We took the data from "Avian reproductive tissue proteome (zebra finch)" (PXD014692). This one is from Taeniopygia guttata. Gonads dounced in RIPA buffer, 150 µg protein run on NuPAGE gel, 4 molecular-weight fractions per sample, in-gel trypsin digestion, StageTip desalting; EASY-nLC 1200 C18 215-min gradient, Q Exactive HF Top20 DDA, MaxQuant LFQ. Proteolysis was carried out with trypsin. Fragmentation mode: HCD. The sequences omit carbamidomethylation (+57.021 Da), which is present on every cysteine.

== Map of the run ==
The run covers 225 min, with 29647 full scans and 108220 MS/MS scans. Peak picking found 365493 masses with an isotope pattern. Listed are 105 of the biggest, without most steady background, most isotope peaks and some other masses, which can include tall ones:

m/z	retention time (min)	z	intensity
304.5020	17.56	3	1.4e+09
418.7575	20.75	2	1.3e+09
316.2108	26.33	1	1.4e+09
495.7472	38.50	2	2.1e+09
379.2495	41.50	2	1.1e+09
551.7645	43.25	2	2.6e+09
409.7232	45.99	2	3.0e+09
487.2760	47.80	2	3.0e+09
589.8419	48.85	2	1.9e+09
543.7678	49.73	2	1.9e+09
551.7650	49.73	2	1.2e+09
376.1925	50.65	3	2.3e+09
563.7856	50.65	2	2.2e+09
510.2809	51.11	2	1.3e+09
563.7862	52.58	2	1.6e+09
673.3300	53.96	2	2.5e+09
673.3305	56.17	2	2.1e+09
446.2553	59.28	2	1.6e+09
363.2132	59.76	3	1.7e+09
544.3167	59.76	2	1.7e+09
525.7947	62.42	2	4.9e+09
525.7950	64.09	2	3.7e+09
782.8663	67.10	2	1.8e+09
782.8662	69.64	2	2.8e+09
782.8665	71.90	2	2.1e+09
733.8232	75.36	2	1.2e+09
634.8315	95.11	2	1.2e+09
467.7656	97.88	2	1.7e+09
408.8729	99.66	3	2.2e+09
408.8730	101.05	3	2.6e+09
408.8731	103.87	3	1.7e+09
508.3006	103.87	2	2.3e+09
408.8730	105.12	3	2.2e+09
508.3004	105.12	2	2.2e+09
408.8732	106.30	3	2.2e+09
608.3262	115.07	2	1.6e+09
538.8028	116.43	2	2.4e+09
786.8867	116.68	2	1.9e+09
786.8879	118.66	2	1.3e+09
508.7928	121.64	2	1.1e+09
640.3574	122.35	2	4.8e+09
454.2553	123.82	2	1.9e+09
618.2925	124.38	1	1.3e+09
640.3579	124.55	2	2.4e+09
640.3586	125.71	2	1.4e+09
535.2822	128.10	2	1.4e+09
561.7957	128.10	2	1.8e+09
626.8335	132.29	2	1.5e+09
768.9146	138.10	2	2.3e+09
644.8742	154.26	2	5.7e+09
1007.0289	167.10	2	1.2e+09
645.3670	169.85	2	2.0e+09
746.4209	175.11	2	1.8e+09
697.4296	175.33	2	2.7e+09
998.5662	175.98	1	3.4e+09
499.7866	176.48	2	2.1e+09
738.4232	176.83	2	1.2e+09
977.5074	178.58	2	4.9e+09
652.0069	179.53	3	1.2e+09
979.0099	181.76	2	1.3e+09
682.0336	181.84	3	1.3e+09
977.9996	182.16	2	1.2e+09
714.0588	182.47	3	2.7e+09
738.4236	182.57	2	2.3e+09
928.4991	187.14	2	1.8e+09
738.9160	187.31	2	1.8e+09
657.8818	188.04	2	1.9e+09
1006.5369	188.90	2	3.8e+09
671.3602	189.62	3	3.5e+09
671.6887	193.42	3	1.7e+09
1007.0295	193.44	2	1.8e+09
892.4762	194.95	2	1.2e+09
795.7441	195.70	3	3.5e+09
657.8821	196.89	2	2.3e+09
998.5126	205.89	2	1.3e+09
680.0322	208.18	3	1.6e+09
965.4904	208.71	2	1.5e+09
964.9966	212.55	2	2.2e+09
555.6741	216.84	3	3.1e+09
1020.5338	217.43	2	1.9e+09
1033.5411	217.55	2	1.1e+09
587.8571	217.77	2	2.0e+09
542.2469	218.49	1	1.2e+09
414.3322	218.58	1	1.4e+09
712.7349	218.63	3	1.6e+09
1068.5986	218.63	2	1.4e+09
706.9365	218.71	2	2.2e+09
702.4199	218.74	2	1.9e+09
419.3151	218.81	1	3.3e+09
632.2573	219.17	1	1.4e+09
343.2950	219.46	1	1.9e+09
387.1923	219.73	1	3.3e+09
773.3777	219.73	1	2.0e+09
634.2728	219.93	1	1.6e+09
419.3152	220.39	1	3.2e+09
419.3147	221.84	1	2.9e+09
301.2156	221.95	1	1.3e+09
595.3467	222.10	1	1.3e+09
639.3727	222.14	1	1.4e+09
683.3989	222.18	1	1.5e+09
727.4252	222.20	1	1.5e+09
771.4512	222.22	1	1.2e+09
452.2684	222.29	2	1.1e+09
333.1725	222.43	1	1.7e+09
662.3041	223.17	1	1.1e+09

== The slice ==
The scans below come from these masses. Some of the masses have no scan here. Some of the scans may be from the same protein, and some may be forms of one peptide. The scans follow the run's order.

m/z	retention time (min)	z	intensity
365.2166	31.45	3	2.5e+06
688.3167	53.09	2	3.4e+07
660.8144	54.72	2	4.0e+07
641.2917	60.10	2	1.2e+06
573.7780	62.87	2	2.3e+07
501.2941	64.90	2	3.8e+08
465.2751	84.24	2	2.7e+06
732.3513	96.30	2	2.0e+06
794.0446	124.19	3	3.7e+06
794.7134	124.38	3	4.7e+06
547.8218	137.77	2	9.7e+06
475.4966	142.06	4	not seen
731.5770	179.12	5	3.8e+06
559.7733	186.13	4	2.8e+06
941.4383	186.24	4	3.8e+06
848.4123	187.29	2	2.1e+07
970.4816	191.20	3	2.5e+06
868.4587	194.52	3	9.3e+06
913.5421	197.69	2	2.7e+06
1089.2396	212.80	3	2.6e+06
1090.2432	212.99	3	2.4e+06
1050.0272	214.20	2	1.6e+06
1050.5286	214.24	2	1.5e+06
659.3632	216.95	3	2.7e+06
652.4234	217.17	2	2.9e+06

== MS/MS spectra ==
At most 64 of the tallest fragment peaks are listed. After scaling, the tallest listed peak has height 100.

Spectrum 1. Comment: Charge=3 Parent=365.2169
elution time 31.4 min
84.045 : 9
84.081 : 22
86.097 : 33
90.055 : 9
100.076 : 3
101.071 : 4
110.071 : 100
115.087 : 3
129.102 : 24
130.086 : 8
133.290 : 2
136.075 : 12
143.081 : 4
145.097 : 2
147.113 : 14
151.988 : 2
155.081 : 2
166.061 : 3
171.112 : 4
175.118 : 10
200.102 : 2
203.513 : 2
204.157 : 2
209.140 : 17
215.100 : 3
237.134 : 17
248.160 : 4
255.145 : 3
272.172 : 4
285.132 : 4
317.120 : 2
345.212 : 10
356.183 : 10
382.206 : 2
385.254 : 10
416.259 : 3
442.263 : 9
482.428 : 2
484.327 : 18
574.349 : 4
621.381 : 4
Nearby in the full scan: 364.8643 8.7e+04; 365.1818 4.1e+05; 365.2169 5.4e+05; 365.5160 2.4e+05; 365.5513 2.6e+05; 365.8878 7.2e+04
Possible peptides:
1) HVHVHVLPR (near certain, 99%)
What each peak is: Imm-L/I (86.10), Imm-H (110.07), y1 (175.12), a2 (209.14), b2 (237.13), y2-NH3 (255.15), y2 (272.17), b3-H2O (356.18), y3 (385.25), y4 (484.33), y5 (621.38)

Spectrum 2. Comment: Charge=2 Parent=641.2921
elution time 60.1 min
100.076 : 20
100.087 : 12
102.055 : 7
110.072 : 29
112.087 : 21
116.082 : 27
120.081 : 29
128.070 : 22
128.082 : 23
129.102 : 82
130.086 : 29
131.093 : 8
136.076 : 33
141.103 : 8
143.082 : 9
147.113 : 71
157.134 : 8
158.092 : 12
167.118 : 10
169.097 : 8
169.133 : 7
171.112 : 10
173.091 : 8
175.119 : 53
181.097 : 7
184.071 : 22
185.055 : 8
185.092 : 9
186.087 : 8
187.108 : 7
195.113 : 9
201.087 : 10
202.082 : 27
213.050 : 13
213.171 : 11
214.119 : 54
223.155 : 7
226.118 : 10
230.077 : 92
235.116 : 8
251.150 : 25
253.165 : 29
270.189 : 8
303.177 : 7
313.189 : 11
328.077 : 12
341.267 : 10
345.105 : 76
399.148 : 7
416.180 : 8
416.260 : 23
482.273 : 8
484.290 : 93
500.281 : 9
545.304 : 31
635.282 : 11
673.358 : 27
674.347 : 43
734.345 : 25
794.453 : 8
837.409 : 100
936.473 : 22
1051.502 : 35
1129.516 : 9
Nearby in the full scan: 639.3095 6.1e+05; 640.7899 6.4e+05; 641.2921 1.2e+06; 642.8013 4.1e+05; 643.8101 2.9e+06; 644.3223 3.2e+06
Possible peptides:
1) NDDVYEELQR via the M+1 peak (near certain, 99%)
What each peak is: Imm-E (102.06), Imm-R-NH3 (112.09), Imm-Y (136.08), y1-NH3 (158.09), y1 (175.12), a2 (202.08), b2-NH3 (213.05), b2 (230.08), y2 (303.18), b3-NH3 (328.08), b3 (345.11), y3 (416.26), y4 (545.30), y5 (674.35), y6 (837.41), y7 (936.47), y8 (1051.50)

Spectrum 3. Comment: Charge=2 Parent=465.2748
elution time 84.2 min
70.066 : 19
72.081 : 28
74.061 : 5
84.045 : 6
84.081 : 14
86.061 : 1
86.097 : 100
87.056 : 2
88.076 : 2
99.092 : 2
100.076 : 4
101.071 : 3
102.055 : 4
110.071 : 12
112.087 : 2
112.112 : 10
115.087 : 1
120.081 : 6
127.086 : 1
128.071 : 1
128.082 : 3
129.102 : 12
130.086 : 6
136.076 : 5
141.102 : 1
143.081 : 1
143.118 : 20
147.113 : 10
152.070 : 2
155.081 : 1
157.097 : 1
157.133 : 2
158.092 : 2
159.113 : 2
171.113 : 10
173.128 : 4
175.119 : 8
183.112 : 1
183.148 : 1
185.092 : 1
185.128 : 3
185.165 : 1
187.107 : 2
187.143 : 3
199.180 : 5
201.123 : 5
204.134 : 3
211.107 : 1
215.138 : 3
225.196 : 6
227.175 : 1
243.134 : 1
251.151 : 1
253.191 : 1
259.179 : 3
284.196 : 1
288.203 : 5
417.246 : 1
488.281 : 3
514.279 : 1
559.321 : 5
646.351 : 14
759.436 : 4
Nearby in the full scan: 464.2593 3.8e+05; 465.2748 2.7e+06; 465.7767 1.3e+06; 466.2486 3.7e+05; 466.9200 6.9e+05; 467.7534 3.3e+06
Possible peptides:
1) GLLSAAELR (near certain, 99%)
What each peak is: Imm-E-H2O (84.05), Imm-L/I (86.10), Imm-E (102.06), Imm-R-NH3 (112.09), int(AA-CO) (115.09), int(AA) (143.08), a2 (143.12), y1-NH3 (158.09), b2 (171.11), int(LS-CO) (173.13), y1 (175.12), int(LS-H2O) (183.11), int(LL-CO) (199.18), int(LS) (201.12), int(EL-CO) (215.14), int(LL) (227.18), int(EL) (243.13), b3 (284.20), y2 (288.20), y3 (417.25), y4 (488.28), y5 (559.32), y6 (646.35), y7 (759.44)

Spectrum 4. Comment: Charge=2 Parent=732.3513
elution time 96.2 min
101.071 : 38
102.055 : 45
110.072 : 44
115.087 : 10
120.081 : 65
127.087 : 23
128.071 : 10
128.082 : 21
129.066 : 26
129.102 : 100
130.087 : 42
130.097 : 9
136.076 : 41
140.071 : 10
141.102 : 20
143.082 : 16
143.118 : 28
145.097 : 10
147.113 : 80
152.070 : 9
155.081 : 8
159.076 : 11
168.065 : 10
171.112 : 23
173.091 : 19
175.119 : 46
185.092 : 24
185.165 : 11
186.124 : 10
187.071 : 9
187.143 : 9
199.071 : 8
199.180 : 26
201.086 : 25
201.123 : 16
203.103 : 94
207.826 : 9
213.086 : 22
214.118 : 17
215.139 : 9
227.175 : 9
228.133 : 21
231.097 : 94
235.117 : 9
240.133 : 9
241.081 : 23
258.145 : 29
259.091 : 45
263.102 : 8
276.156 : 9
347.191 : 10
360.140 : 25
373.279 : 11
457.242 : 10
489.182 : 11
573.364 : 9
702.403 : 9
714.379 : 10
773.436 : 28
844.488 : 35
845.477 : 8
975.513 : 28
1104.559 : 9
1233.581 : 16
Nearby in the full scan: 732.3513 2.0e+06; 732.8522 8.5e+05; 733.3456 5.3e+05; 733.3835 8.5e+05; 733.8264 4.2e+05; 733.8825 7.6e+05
Possible peptides:
1) TEEEMAAEAEILK (near certain, 99%)
What each peak is: Imm-E (102.06), y1-H2O (129.10), y1-NH3 (130.09), y1 (147.11), a2 (203.10), b2-H2O (213.09), b2 (231.10), b3 (360.14), y3 (373.28), b4 (489.18), y5 (573.36), y6 (702.40), y7 (773.44), y8 (844.49), y9 (975.51), y10 (1104.56)

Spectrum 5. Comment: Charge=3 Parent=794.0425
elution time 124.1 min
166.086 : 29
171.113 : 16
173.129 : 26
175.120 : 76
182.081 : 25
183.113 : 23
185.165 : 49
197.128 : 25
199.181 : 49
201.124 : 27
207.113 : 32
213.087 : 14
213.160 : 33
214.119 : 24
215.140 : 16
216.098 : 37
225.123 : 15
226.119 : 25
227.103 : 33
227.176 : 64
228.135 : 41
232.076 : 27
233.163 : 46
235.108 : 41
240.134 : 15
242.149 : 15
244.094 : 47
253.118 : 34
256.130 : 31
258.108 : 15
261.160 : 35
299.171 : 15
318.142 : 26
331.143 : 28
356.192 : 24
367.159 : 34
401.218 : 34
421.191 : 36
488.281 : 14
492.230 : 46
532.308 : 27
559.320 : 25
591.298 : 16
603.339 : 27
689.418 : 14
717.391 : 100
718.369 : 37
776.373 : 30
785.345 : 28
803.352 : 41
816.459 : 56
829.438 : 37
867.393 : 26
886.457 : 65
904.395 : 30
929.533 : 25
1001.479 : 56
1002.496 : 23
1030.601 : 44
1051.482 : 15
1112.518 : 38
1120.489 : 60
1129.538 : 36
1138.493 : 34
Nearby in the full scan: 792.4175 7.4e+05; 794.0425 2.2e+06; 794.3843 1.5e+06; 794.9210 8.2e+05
Possible peptides:
1) HFCGTSLTFSIQDGPEAGQTVK (very likely, 90%)
What each peak is: int(EAG) (258.11), y5 (532.31), y6 (603.34), b7-H2O (785.35), b7 (803.35), y8 (829.44), y9 (886.46), b8 (904.40), y10 (1001.48), b9 (1051.48), y11-NH3 (1112.52), b10-H2O (1120.49), y11 (1129.54), b10 (1138.49)

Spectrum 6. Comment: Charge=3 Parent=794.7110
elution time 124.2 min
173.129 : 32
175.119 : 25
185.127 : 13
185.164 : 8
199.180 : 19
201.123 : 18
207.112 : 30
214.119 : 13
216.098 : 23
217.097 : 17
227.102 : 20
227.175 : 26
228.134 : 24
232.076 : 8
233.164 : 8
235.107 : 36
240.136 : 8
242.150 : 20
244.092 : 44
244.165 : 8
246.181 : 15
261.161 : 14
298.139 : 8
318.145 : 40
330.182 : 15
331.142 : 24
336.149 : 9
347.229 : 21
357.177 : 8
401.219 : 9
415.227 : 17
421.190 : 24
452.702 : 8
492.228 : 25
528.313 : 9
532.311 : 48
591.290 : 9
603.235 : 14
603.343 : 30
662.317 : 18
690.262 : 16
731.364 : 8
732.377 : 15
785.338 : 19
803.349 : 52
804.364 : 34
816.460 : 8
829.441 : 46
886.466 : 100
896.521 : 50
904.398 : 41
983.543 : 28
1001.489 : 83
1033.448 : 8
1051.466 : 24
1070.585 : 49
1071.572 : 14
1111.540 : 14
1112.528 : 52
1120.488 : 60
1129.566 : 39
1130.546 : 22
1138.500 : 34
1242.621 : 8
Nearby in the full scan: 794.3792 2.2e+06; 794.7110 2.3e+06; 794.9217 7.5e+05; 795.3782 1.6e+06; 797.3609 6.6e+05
Possible peptides:
1) HFCGTSLTFSIQDGPEAGQTVK via the M+2 peak (near certain, 99%)
What each peak is: int(SL-CO) (173.13), int(SL) (201.12), int(FS-CO) (207.11), int(QD-CO) (216.10), int(FS-H2O) (217.10), int(PE) (227.10), int(FS) (235.11), int(IQ) (242.15), int(QD) (244.09), y2 (246.18), int(PEA) (298.14), y3 (347.23), int(IQD) (357.18), y8 2+ (415.23), b8 2+ (452.70), y5 (532.31), b5 (603.24), y6 (603.34), b6 (690.26), b7-H2O (785.34), b7 (803.35), y8 (829.44), y9 (886.47), b8 (904.40), y10 (1001.49), b9-H2O (1033.45), b9 (1051.47), y11-H2O (1111.54), y11-NH3 (1112.53), b10-H2O (1120.49), b10 (1138.50), y12 (1242.62)

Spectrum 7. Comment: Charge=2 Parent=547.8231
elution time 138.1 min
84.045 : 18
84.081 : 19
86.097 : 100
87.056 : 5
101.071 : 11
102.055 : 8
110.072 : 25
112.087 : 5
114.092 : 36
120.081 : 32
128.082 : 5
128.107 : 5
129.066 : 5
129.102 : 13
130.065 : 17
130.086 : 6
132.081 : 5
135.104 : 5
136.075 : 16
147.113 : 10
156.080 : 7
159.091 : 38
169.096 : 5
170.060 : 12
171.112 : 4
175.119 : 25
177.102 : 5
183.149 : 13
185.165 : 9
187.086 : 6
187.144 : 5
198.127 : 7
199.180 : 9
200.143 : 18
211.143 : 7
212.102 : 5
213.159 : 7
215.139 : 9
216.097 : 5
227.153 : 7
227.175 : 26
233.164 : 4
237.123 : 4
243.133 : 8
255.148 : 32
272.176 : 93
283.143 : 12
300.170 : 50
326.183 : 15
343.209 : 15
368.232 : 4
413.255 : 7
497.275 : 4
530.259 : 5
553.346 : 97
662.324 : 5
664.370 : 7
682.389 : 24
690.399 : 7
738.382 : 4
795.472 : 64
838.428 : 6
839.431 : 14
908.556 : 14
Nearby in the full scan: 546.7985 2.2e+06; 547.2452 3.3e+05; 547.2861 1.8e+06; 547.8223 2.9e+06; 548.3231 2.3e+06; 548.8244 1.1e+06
Possible peptides:
1) WLLEPIPAR (near certain, 99%)
What each peak is: Imm-E-H2O (84.05), Imm-L/I (86.10), Imm-E (102.06), Imm-R-NH3 (112.09), Imm-W (159.09), int(PA) (169.10), y1 (175.12), int(PI-CO) (183.15), int(LL-CO) (199.18), int(PI) (211.14), int(LE-CO) (215.14), int(LL) (227.18), int(LE) (243.13), a2 (272.18), b2 (300.17), y3-NH3 (326.18), y3 (343.21), b3 (413.26), y5 (553.35), y6 (682.39), y7 (795.47), y8 (908.56)

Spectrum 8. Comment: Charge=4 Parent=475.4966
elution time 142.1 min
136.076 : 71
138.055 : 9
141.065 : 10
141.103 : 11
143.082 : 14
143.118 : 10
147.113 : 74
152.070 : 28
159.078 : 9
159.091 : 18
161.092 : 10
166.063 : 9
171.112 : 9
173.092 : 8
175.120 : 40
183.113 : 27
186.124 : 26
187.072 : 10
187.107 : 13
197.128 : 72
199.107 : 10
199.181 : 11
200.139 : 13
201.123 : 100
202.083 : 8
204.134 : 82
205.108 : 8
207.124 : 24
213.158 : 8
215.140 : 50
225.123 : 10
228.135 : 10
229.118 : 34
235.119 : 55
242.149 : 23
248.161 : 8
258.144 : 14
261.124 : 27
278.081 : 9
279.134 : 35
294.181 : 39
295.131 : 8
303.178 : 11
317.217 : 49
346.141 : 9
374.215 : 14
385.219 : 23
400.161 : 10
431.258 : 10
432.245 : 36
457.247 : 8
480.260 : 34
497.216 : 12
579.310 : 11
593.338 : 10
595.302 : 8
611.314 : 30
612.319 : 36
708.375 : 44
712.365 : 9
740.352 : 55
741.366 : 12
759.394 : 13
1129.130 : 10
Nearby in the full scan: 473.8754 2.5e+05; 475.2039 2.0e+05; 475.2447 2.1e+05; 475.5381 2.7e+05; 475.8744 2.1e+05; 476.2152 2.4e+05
Possible peptides:
1) DLRPEEVADLFHTAQR via the M+2 peak (near certain, 99%)
What each peak is: y1 (175.12), a2 (201.12), b2 (229.12), y2 (303.18), y3 (374.22), b3 (385.22), y4-H2O (457.25), y10 2+ (579.31), y5-NH3 (595.30), b5 (611.31), y5 (612.32), a6 (712.37), b6 (740.35), y6-H2O (741.37), y6 (759.39)

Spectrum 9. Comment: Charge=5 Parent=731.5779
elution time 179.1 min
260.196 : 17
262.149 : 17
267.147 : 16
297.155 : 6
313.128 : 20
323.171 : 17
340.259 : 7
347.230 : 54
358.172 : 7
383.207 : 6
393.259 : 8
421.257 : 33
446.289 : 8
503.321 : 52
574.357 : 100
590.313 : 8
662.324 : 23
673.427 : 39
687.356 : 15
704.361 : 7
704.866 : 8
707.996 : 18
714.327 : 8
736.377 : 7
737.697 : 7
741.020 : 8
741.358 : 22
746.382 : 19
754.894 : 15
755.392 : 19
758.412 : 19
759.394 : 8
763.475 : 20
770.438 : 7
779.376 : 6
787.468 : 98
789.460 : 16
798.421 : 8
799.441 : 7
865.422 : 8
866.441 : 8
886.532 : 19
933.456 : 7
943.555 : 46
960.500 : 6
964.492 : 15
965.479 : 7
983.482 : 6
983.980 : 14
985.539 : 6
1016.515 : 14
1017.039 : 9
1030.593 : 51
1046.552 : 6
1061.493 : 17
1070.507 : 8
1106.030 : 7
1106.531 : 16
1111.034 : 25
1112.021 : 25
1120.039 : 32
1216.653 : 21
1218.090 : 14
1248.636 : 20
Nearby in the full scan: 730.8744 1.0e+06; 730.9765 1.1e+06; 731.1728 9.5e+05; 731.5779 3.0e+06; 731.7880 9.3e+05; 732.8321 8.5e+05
Possible peptides:
1) LGIHPLSCHGWIVGEHGDSSVPVWSGVNVAGVSLK via the M+3 peak (near certain, 99%)
What each peak is: y2 (260.20), y3 (347.23), int(SGVN) (358.17), int(PVW) (383.21), a4 (393.26), b4 (421.26), y4 (446.29), y5 (503.32), y6 (574.36), y7 (673.43), b14-H2O 2+ (755.39), y8-NH3 (770.44), b22 3+ (779.38), y8 (787.47), y24 3+ (798.42), y9 (886.53), y10 (943.56), b18 2+ (983.48), b18 2+ M+1 (983.98), y11 (1030.59), b20-H2O 2+ (1061.49), b20 2+ (1070.51), b21-H2O 2+ (1111.03), b21 2+ (1120.04), y12 (1216.65), b23 2+ (1218.09)

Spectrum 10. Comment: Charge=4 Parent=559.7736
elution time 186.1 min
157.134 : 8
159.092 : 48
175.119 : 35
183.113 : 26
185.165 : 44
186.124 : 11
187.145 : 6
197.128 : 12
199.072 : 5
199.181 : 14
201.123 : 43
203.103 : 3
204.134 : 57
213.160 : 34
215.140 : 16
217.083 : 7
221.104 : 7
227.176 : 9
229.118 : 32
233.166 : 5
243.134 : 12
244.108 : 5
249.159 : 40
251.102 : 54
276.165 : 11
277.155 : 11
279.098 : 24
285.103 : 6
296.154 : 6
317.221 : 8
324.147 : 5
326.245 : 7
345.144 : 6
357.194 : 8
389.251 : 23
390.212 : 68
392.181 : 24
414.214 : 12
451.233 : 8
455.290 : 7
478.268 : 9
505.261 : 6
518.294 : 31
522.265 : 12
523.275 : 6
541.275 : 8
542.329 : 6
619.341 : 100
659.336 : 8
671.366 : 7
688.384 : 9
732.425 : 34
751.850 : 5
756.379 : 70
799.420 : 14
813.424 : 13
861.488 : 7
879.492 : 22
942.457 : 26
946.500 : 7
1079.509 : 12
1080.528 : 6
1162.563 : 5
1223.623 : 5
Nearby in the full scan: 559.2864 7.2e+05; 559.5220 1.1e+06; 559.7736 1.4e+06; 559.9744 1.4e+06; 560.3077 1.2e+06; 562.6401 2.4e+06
Possible peptides:
1) LDYLDLYLM[Oxidation]HWPHAFER via the M+1 peak (near certain, 98%)
What each peak is: Imm-W (159.09), y1 (175.12), a2 (201.12), b2 (229.12), b3 (392.18), y3 (451.23), b4 (505.26), y4 (522.27), y5 (659.34), y11 2+ (751.85), y6 (756.38), y7 (942.46), y8 (1079.51)

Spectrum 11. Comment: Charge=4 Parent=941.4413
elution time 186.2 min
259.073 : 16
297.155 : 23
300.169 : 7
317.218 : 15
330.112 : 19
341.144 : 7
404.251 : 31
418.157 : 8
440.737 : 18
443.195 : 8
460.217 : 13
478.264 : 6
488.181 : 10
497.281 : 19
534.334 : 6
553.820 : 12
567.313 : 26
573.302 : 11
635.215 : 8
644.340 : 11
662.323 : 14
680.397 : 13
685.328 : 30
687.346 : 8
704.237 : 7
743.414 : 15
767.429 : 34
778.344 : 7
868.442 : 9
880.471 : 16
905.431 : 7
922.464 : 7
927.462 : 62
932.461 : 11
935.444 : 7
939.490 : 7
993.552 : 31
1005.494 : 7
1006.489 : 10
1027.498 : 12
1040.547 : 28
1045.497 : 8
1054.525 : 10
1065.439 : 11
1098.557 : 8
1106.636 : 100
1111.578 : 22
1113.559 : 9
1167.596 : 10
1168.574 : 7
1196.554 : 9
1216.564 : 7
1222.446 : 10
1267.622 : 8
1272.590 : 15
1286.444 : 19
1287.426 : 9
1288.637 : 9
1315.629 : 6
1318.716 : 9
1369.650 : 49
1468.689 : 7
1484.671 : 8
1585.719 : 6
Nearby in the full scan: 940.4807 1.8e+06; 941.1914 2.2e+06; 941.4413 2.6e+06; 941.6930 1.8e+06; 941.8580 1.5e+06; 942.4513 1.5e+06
Possible peptides:
1) GVASAFEAATTEAETEQSLTPNVMLN[Deamidated]TESSEGYVVK via the M+1 peak (long shot, 15%)
2) GVASAFEAATTEAETEQSLTPN[Deamidated]VMLNTESSEGYVVK via the M+1 peak (long shot, 10%)
3) GVASAFEAATTEAETEQSLTPNVMLNTESSEGYVVK via the M+2 peak (long shot, 10%)
4) none of these (likely, 65%)
What each peak is, taking the likeliest candidate: b4-H2O (297.16), b7 (662.32), y8 (868.44), b10 (905.43), b11 (1006.49), y11-NH3 (1196.55), y25-H2O 2+ (1369.65)

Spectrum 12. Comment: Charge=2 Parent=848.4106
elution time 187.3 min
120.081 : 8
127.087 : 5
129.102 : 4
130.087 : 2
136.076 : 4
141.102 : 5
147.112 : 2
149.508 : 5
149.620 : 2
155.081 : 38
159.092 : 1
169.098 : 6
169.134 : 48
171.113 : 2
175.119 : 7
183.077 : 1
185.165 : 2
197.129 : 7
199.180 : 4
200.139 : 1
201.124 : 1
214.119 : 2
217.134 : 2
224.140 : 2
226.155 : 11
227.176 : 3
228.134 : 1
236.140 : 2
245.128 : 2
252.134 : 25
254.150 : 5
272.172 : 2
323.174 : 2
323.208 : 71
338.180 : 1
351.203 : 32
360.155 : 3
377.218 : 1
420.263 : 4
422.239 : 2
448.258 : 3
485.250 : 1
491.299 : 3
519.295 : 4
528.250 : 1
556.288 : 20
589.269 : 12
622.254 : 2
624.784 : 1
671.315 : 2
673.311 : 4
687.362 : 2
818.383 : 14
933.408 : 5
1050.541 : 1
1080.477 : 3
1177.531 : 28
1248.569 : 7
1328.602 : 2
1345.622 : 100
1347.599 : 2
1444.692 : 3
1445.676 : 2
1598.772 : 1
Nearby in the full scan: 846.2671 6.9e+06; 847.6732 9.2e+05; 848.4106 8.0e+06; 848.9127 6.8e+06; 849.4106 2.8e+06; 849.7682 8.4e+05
Possible peptides:
1) PGPVPAPFDFDAFYR (near certain, 99%)
What each peak is: Imm-F (120.08), a2 (127.09), Imm-Y (136.08), int(PA-CO) (141.10), b2 (155.08), int(PA) (169.10), int(PV-CO) (169.13), y1 (175.12), int(PV) (197.13), int(PF-CO) (217.13), a3 (224.14), int(PF) (245.13), b3 (252.13), int(GPV) (254.15), a4 (323.21), y2 (338.18), b4 (351.20), int(PFD) (360.16), a5 (420.26), b5 (448.26), y3 (485.25), a6 (491.30), b6 (519.30), y4 (556.29), y9 2+ (589.27), int(PFDFD) (622.25), y10 2+ (624.78), y5 (671.32), y11 2+ (673.31), y6 (818.38), y7 (933.41), y8 (1080.48), y9 (1177.53), y10 (1248.57), y11-NH3 (1328.60), y11 (1345.62), y12 (1444.69), y14 (1598.77)

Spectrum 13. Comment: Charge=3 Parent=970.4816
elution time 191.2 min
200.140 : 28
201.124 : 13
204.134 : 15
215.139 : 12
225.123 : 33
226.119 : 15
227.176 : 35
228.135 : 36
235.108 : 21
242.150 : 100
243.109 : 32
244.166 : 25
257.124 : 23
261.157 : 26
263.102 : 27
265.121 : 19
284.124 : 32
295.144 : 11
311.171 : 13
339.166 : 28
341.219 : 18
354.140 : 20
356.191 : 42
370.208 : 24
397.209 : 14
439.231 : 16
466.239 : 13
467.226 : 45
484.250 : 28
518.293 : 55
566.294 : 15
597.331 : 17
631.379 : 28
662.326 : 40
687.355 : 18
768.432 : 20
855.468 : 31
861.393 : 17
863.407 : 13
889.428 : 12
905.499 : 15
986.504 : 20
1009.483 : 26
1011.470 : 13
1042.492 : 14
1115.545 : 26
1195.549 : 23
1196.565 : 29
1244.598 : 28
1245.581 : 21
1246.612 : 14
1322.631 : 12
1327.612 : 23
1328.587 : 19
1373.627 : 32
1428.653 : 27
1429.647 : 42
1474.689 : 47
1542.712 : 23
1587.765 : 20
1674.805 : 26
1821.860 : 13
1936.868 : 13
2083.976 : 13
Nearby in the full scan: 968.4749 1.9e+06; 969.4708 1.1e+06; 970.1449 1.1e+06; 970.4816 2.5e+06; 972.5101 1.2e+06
Possible peptides:
1) IQQNLQVFDFSLTEEEMSHIGSLNK via the M+2 peak (near certain, 98%)
What each peak is: int(NL-CO) (200.14), int(SL) (201.12), int(LT) (215.14), b2-NH3 (225.12), int(NL) (228.14), int(FS) (235.11), b2 (242.15), int(QN) (243.11), int(QQ) (257.12), y2 (261.16), int(FD) (263.10), int(LQV) (341.22), int(QNL) (356.19), b3 (370.21), b4-H2O (466.24), b4-NH3 (467.23), b4 (484.25), y5 (518.29), b5 (597.33), y6 (631.38), y7 (768.43), y8 (855.47), y23 3+ (889.43), y9 (986.50), y18 2+ (1042.49), y10 (1115.55), b20 2+ (1195.55), y11 (1244.60), y12 (1373.63), y13 (1474.69), y14 (1587.77), y15 (1674.81), y16 (1821.86), y17 (1936.87), y18 (2083.98)

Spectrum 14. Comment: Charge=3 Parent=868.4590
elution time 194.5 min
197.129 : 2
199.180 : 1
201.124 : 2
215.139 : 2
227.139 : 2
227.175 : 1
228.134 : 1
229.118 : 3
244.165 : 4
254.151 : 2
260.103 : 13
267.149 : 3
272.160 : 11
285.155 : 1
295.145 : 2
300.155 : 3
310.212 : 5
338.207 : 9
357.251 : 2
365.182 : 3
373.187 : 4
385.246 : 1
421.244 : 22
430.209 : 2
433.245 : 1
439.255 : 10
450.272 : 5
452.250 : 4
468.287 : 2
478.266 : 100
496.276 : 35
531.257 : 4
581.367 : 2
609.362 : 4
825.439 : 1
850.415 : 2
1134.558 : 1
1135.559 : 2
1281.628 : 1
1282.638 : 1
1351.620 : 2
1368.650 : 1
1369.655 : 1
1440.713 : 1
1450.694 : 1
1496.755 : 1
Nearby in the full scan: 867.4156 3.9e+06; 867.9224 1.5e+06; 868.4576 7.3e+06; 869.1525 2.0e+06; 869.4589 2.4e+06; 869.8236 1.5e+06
Possible peptides: not identified

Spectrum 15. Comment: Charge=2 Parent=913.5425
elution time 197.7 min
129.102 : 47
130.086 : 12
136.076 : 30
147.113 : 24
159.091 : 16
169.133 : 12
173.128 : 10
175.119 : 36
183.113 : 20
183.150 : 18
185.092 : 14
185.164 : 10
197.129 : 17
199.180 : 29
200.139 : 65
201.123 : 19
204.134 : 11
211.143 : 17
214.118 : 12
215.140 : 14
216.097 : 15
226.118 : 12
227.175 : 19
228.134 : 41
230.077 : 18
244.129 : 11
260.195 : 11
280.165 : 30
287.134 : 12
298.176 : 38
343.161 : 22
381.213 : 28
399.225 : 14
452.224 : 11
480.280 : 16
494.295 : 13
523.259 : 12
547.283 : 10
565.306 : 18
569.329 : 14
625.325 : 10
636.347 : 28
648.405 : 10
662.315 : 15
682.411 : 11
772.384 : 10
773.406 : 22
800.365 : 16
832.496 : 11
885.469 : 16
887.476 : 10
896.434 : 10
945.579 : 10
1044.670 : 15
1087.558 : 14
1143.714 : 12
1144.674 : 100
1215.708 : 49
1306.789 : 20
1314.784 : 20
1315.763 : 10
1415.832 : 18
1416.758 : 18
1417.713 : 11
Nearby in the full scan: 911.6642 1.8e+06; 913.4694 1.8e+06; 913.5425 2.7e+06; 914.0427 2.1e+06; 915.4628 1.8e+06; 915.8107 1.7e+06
Possible peptides:
1) LPSLTVAPGQTIQFLLK (near certain, 99%)
What each peak is: y1-H2O (129.10), y1-NH3 (130.09), y1 (147.11), a2 (183.15), b2 (211.14), int(APG) (226.12), y2 (260.20), b3-H2O (280.17), int(GQT) (287.13), b3 (298.18), int(PSLT) (399.23), b5-H2O (494.30), int(PSLTVA) (569.33), int(PGQTIQ) (625.33), y5 (648.41), b7 (682.41), y10 (1144.67), y11 (1215.71), y12 (1314.78), y13 (1415.83)

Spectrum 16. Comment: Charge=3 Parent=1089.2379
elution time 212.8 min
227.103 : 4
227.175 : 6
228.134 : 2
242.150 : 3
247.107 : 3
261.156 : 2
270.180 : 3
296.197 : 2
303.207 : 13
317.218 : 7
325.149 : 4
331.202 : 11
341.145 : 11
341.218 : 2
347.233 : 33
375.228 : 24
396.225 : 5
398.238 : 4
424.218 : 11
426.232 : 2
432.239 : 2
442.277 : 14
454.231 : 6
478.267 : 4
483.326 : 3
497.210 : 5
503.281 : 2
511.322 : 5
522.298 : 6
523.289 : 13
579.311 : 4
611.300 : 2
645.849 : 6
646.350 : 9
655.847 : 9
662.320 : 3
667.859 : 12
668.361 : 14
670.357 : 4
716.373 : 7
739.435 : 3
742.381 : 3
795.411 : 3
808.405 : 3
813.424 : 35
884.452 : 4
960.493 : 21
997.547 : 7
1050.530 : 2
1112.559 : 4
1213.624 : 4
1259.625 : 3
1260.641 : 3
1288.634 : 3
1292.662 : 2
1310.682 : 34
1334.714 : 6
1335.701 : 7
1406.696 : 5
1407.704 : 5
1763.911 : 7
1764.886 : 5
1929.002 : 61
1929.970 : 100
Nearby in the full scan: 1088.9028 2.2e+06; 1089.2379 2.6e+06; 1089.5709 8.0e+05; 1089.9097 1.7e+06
Possible peptides:
1) GVIAGLIDIGETSLYPENLPPEEILELENK (very likely, 90%)
What each peak is: y2 (261.16), b3 (270.18), b4 (341.22), b5 (398.24), a6 (483.33), y4 (503.28), b6 (511.32), y11 2+ (655.85), b8 (739.44), y10 (1213.62), y11-H2O (1292.66), y11 (1310.68), y15 (1763.91)

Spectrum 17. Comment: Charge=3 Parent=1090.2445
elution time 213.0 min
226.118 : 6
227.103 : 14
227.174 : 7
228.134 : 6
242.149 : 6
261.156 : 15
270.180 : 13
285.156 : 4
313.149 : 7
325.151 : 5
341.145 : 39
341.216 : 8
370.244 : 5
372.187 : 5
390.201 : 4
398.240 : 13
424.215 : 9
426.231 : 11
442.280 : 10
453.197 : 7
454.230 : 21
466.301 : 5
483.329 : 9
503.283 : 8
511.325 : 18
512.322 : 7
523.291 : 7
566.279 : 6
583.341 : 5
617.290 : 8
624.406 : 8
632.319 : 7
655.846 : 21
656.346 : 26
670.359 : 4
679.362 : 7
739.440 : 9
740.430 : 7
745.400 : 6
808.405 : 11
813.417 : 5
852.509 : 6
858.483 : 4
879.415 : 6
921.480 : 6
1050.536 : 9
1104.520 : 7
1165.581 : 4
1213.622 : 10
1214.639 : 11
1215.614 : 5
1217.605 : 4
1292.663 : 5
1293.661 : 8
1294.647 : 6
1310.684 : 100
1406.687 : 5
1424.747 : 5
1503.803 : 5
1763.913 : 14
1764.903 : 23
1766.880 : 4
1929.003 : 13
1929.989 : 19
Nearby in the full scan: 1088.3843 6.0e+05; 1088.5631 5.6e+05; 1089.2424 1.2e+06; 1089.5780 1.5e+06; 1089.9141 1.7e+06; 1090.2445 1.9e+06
Possible peptides:
1) GVIAGLIDIGETSLYPENLPPEEILELENK via the M+3 peak (very likely, 95%)
What each peak is: int(PE) (227.10), int(LI) (227.17), int(NL) (228.13), int(IAG) (242.15), y2 (261.16), b3 (270.18), int(PEN) (341.15), b4 (341.22), a5 (370.24), y3-H2O (372.19), y3 (390.20), b5 (398.24), int(PPEE) (453.20), int(PENL) (454.23), a6 (483.33), y4 (503.28), b6 (511.33), int(PPEEI) (566.28), b7 (624.41), y5 (632.32), y11 2+ (655.85), y11 2+ M+1 (656.35), int(PPEEIL) (679.36), b8 (739.44), y6 (745.40), b9 (852.51), y7 (858.48), y10 (1213.62), y11-H2O (1292.66), y11-NH3 (1293.66), y11 (1310.68), y15 (1763.91), y15 M+1 (1764.90)

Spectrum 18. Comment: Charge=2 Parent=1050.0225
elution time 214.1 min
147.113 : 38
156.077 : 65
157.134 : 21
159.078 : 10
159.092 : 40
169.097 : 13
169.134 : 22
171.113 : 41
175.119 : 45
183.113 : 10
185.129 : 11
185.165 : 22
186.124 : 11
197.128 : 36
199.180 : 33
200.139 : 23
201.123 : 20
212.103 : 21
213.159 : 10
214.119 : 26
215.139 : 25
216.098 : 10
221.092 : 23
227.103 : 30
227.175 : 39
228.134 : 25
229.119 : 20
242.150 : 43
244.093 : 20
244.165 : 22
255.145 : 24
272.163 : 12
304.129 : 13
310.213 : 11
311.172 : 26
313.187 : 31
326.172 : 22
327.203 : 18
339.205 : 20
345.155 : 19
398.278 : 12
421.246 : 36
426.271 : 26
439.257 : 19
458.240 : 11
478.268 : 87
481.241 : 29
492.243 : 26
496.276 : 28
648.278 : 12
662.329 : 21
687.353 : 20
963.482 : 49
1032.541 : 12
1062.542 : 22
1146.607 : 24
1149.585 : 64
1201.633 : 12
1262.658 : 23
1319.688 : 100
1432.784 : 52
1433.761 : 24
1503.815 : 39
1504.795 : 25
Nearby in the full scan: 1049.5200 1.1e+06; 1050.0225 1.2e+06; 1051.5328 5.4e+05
Possible peptides:
1) GYTSWAIGLSVGDLAESIMK via the M+1 peak (very likely, 90%)
What each peak is: y1 (147.11), Imm-W (159.09), b2 (221.09), int(AIG) (242.15), b3-H2O (304.13), int(SWA) (345.16), int(SWAI) (458.24), y4 (478.27), b6-H2O (648.28), y9 (963.48), y10 (1062.54), y11 (1149.59), y12 (1262.66), y13 (1319.69), y14 (1432.78), y15 (1503.82)

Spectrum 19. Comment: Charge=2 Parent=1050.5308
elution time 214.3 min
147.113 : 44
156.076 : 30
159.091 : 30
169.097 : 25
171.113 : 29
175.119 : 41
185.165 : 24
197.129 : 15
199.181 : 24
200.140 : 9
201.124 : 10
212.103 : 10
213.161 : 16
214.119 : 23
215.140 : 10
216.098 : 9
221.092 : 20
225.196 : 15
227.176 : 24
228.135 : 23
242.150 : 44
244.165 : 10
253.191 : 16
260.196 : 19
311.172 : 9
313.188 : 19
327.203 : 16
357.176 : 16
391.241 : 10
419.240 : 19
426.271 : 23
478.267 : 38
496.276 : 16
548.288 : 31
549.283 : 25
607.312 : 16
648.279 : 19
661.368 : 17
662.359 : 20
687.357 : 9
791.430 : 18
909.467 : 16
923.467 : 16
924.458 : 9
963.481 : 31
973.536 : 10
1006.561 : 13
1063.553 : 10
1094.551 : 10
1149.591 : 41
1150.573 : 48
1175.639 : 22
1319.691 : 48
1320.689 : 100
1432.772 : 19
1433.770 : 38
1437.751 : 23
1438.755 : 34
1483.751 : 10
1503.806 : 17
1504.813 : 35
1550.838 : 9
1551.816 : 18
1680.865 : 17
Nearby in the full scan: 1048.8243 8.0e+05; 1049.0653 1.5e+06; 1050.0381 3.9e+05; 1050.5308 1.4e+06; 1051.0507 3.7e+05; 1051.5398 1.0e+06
Possible peptides:
1) GYTSWAIGLSVGDLAESIMK via the M+2 peak (near certain, 98%)
What each peak is: y1 (147.11), Imm-W (159.09), b2 (221.09), int(AIG) (242.15), int(GDLA) (357.18), y3 (391.24), y4 (478.27), y5 (607.31), b6-H2O (648.28), y7 (791.43), y9 (963.48), y11 (1149.59), y13 (1319.69), y13 M+1 (1320.69), y14 (1432.77), y14 M+1 (1433.77), y15 (1503.81), y15 M+1 (1504.81)

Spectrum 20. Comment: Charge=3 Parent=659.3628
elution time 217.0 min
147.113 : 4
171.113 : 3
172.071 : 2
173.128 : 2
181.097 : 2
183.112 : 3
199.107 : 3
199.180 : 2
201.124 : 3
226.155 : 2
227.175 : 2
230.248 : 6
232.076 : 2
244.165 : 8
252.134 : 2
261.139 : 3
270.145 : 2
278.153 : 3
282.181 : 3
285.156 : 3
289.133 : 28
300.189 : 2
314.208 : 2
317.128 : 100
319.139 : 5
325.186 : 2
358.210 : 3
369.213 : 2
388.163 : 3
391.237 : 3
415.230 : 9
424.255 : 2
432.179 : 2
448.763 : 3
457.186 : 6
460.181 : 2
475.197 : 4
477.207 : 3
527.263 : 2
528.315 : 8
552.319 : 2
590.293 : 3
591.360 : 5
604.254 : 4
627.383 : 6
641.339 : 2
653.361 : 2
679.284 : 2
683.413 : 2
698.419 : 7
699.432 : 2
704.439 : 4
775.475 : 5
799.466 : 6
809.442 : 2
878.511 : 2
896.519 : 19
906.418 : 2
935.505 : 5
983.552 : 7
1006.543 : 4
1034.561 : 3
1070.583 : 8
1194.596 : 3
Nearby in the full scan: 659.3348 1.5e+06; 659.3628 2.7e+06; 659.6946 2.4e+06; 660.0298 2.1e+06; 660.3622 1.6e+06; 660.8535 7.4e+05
Possible peptides:
1) ISVVGVGAVGMACAISILMK (very likely, 90%)
What each peak is: y1 (147.11), a2 (173.13), b2-H2O (183.11), b2 (201.12), y2 (278.15), b3-H2O (282.18), b3 (300.19), y3 (391.24), p-H2O 3+ (653.36), b8 (683.41), y6 (704.44), y7 (775.48), y8 (935.51), y9 (1006.54), y11 (1194.60)

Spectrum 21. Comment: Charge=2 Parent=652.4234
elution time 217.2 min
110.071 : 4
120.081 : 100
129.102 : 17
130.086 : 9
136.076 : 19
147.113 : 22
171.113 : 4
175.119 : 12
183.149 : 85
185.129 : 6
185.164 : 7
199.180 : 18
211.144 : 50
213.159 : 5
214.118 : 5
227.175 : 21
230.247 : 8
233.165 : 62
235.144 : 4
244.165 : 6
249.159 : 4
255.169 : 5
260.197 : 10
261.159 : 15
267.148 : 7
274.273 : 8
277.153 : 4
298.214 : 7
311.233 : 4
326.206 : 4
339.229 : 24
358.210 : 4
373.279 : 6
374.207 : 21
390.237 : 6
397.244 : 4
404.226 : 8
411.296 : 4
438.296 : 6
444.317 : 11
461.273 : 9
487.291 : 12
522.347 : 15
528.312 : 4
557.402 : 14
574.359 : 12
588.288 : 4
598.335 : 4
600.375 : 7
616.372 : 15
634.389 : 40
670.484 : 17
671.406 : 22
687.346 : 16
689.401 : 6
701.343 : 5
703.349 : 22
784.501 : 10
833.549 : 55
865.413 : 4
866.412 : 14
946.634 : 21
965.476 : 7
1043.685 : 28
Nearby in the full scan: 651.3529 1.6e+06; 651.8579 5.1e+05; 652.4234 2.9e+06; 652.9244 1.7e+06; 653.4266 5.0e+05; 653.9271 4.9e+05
Possible peptides:
1) LFPLYILALLK (near certain, 99%)
What each peak is: Imm-F (120.08), y1-H2O (129.10), y1-NH3 (130.09), Imm-Y (136.08), y1 (147.11), int(PL-CO) (183.15), int(LA) (185.13), int(IL-CO) (199.18), int(PL) (211.14), int(IL) (227.18), a2 (233.17), int(LY-CO) (249.16), y2 (260.20), b2 (261.16), int(LY) (277.15), int(ILA) (298.21), b3 (358.21), y3 (373.28), int(PLY) (374.21), int(LYI) (390.24), int(ILAL) (411.30), y4 (444.32), int(YILA) (461.27), int(PLYI) (487.29), y9 2+ (522.35), y5 (557.40), int(PLYIL) (600.38), y6 (670.48), y7 (833.55), y8 (946.63), y9 (1043.69)

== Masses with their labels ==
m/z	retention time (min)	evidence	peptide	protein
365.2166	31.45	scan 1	HVHVHVLPR	FHIT
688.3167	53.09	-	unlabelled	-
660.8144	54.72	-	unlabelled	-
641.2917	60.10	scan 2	NDDVYEELQR via the M+1 peak	FHIT
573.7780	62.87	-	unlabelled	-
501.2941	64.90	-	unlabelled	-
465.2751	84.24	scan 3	GLLSAAELR	J domain-containing protein (A0A674HV44)
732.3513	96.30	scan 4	TEEEMAAEAEILK	FHIT
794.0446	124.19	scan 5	HFCGTSLTFSIQDGPEAGQTVK	FHIT
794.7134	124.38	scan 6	HFCGTSLTFSIQDGPEAGQTVK via the M+2 peak	FHIT
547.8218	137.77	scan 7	WLLEPIPAR	ASCH domain-containing protein (A0A674GUD1)
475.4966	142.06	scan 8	DLRPEEVADLFHTAQR via the M+2 peak	FHIT
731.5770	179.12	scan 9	LGIHPLSCHGWIVGEHGDSSVPVWSGVNVAGVSLK via the M+3 peak	L-lactate dehydrogenase (A0A674H468)
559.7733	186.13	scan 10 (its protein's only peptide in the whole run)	LDYLDLYLM[Oxidation]HWPHAFER via the M+1 peak	AKR1A1 (rests on one peptide)
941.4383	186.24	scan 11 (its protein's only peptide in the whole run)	GVASAFEAATTEAETEQSLTPNVMLN[Deamidated]TESSEGYVVK via the M+1 peak (only a guess)	HNRNPH1, if the peptide is right (rests on one peptide)
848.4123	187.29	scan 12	PGPVPAPFDFDAFYR	J domain-containing protein (A0A674HV44)
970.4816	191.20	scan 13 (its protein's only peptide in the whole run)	IQQNLQVFDFSLTEEEMSHIGSLNK via the M+2 peak	AKR1A1 (rests on one peptide)
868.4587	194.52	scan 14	unlabelled	-
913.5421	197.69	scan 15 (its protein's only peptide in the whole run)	LPSLTVAPGQTIQFLLK	NHLRC2 (rests on one peptide)
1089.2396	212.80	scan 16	GVIAGLIDIGETSLYPENLPPEEILELENK	ASCH domain-containing protein (A0A674GUD1)
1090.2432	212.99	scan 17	GVIAGLIDIGETSLYPENLPPEEILELENK via the M+3 peak	ASCH domain-containing protein (A0A674GUD1)
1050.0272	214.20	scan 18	GYTSWAIGLSVGDLAESIMK via the M+1 peak	L-lactate dehydrogenase (A0A674H468)
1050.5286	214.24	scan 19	GYTSWAIGLSVGDLAESIMK via the M+2 peak	L-lactate dehydrogenase (A0A674H468)
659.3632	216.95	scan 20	ISVVGVGAVGMACAISILMK	L-lactate dehydrogenase (A0A674H468)
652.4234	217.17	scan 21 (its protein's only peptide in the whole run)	LFPLYILALLK	SEC24B (rests on one peptide)

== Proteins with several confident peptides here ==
- Scans 1, 2, 4, 5, 6 and 8: 5 peptides of Bis(5'-adenosyl)-triphosphatase (FHIT, A0A674GWG7). These scans cover residues 42-57, 65-95, 103-112 and 124-136 of its 142 residues.
- Scans 3 and 12: 2 peptides of J domain-containing protein (A0A674HV44). These scans cover residues 106-114 and 140-154 of its 222 residues.
- Scans 7, 16 and 17: 2 peptides of ASCH domain-containing protein (A0A674GUD1). These scans cover residues 318-347 and 366-374 of its 427 residues.
- Scans 9, 18, 19 and 20: 3 peptides of L-lactate dehydrogenase (LOC100223914, A0A674H468). These scans cover residues 86-105, 241-275 and 309-328 of its 395 residues.
- Scans 10 and 13: 2 peptides of alcohol dehydrogenase (NADP(+)) (AKR1A1, H0ZCF8). These scans cover residues 106-122 and 272-296 of its 327 residues.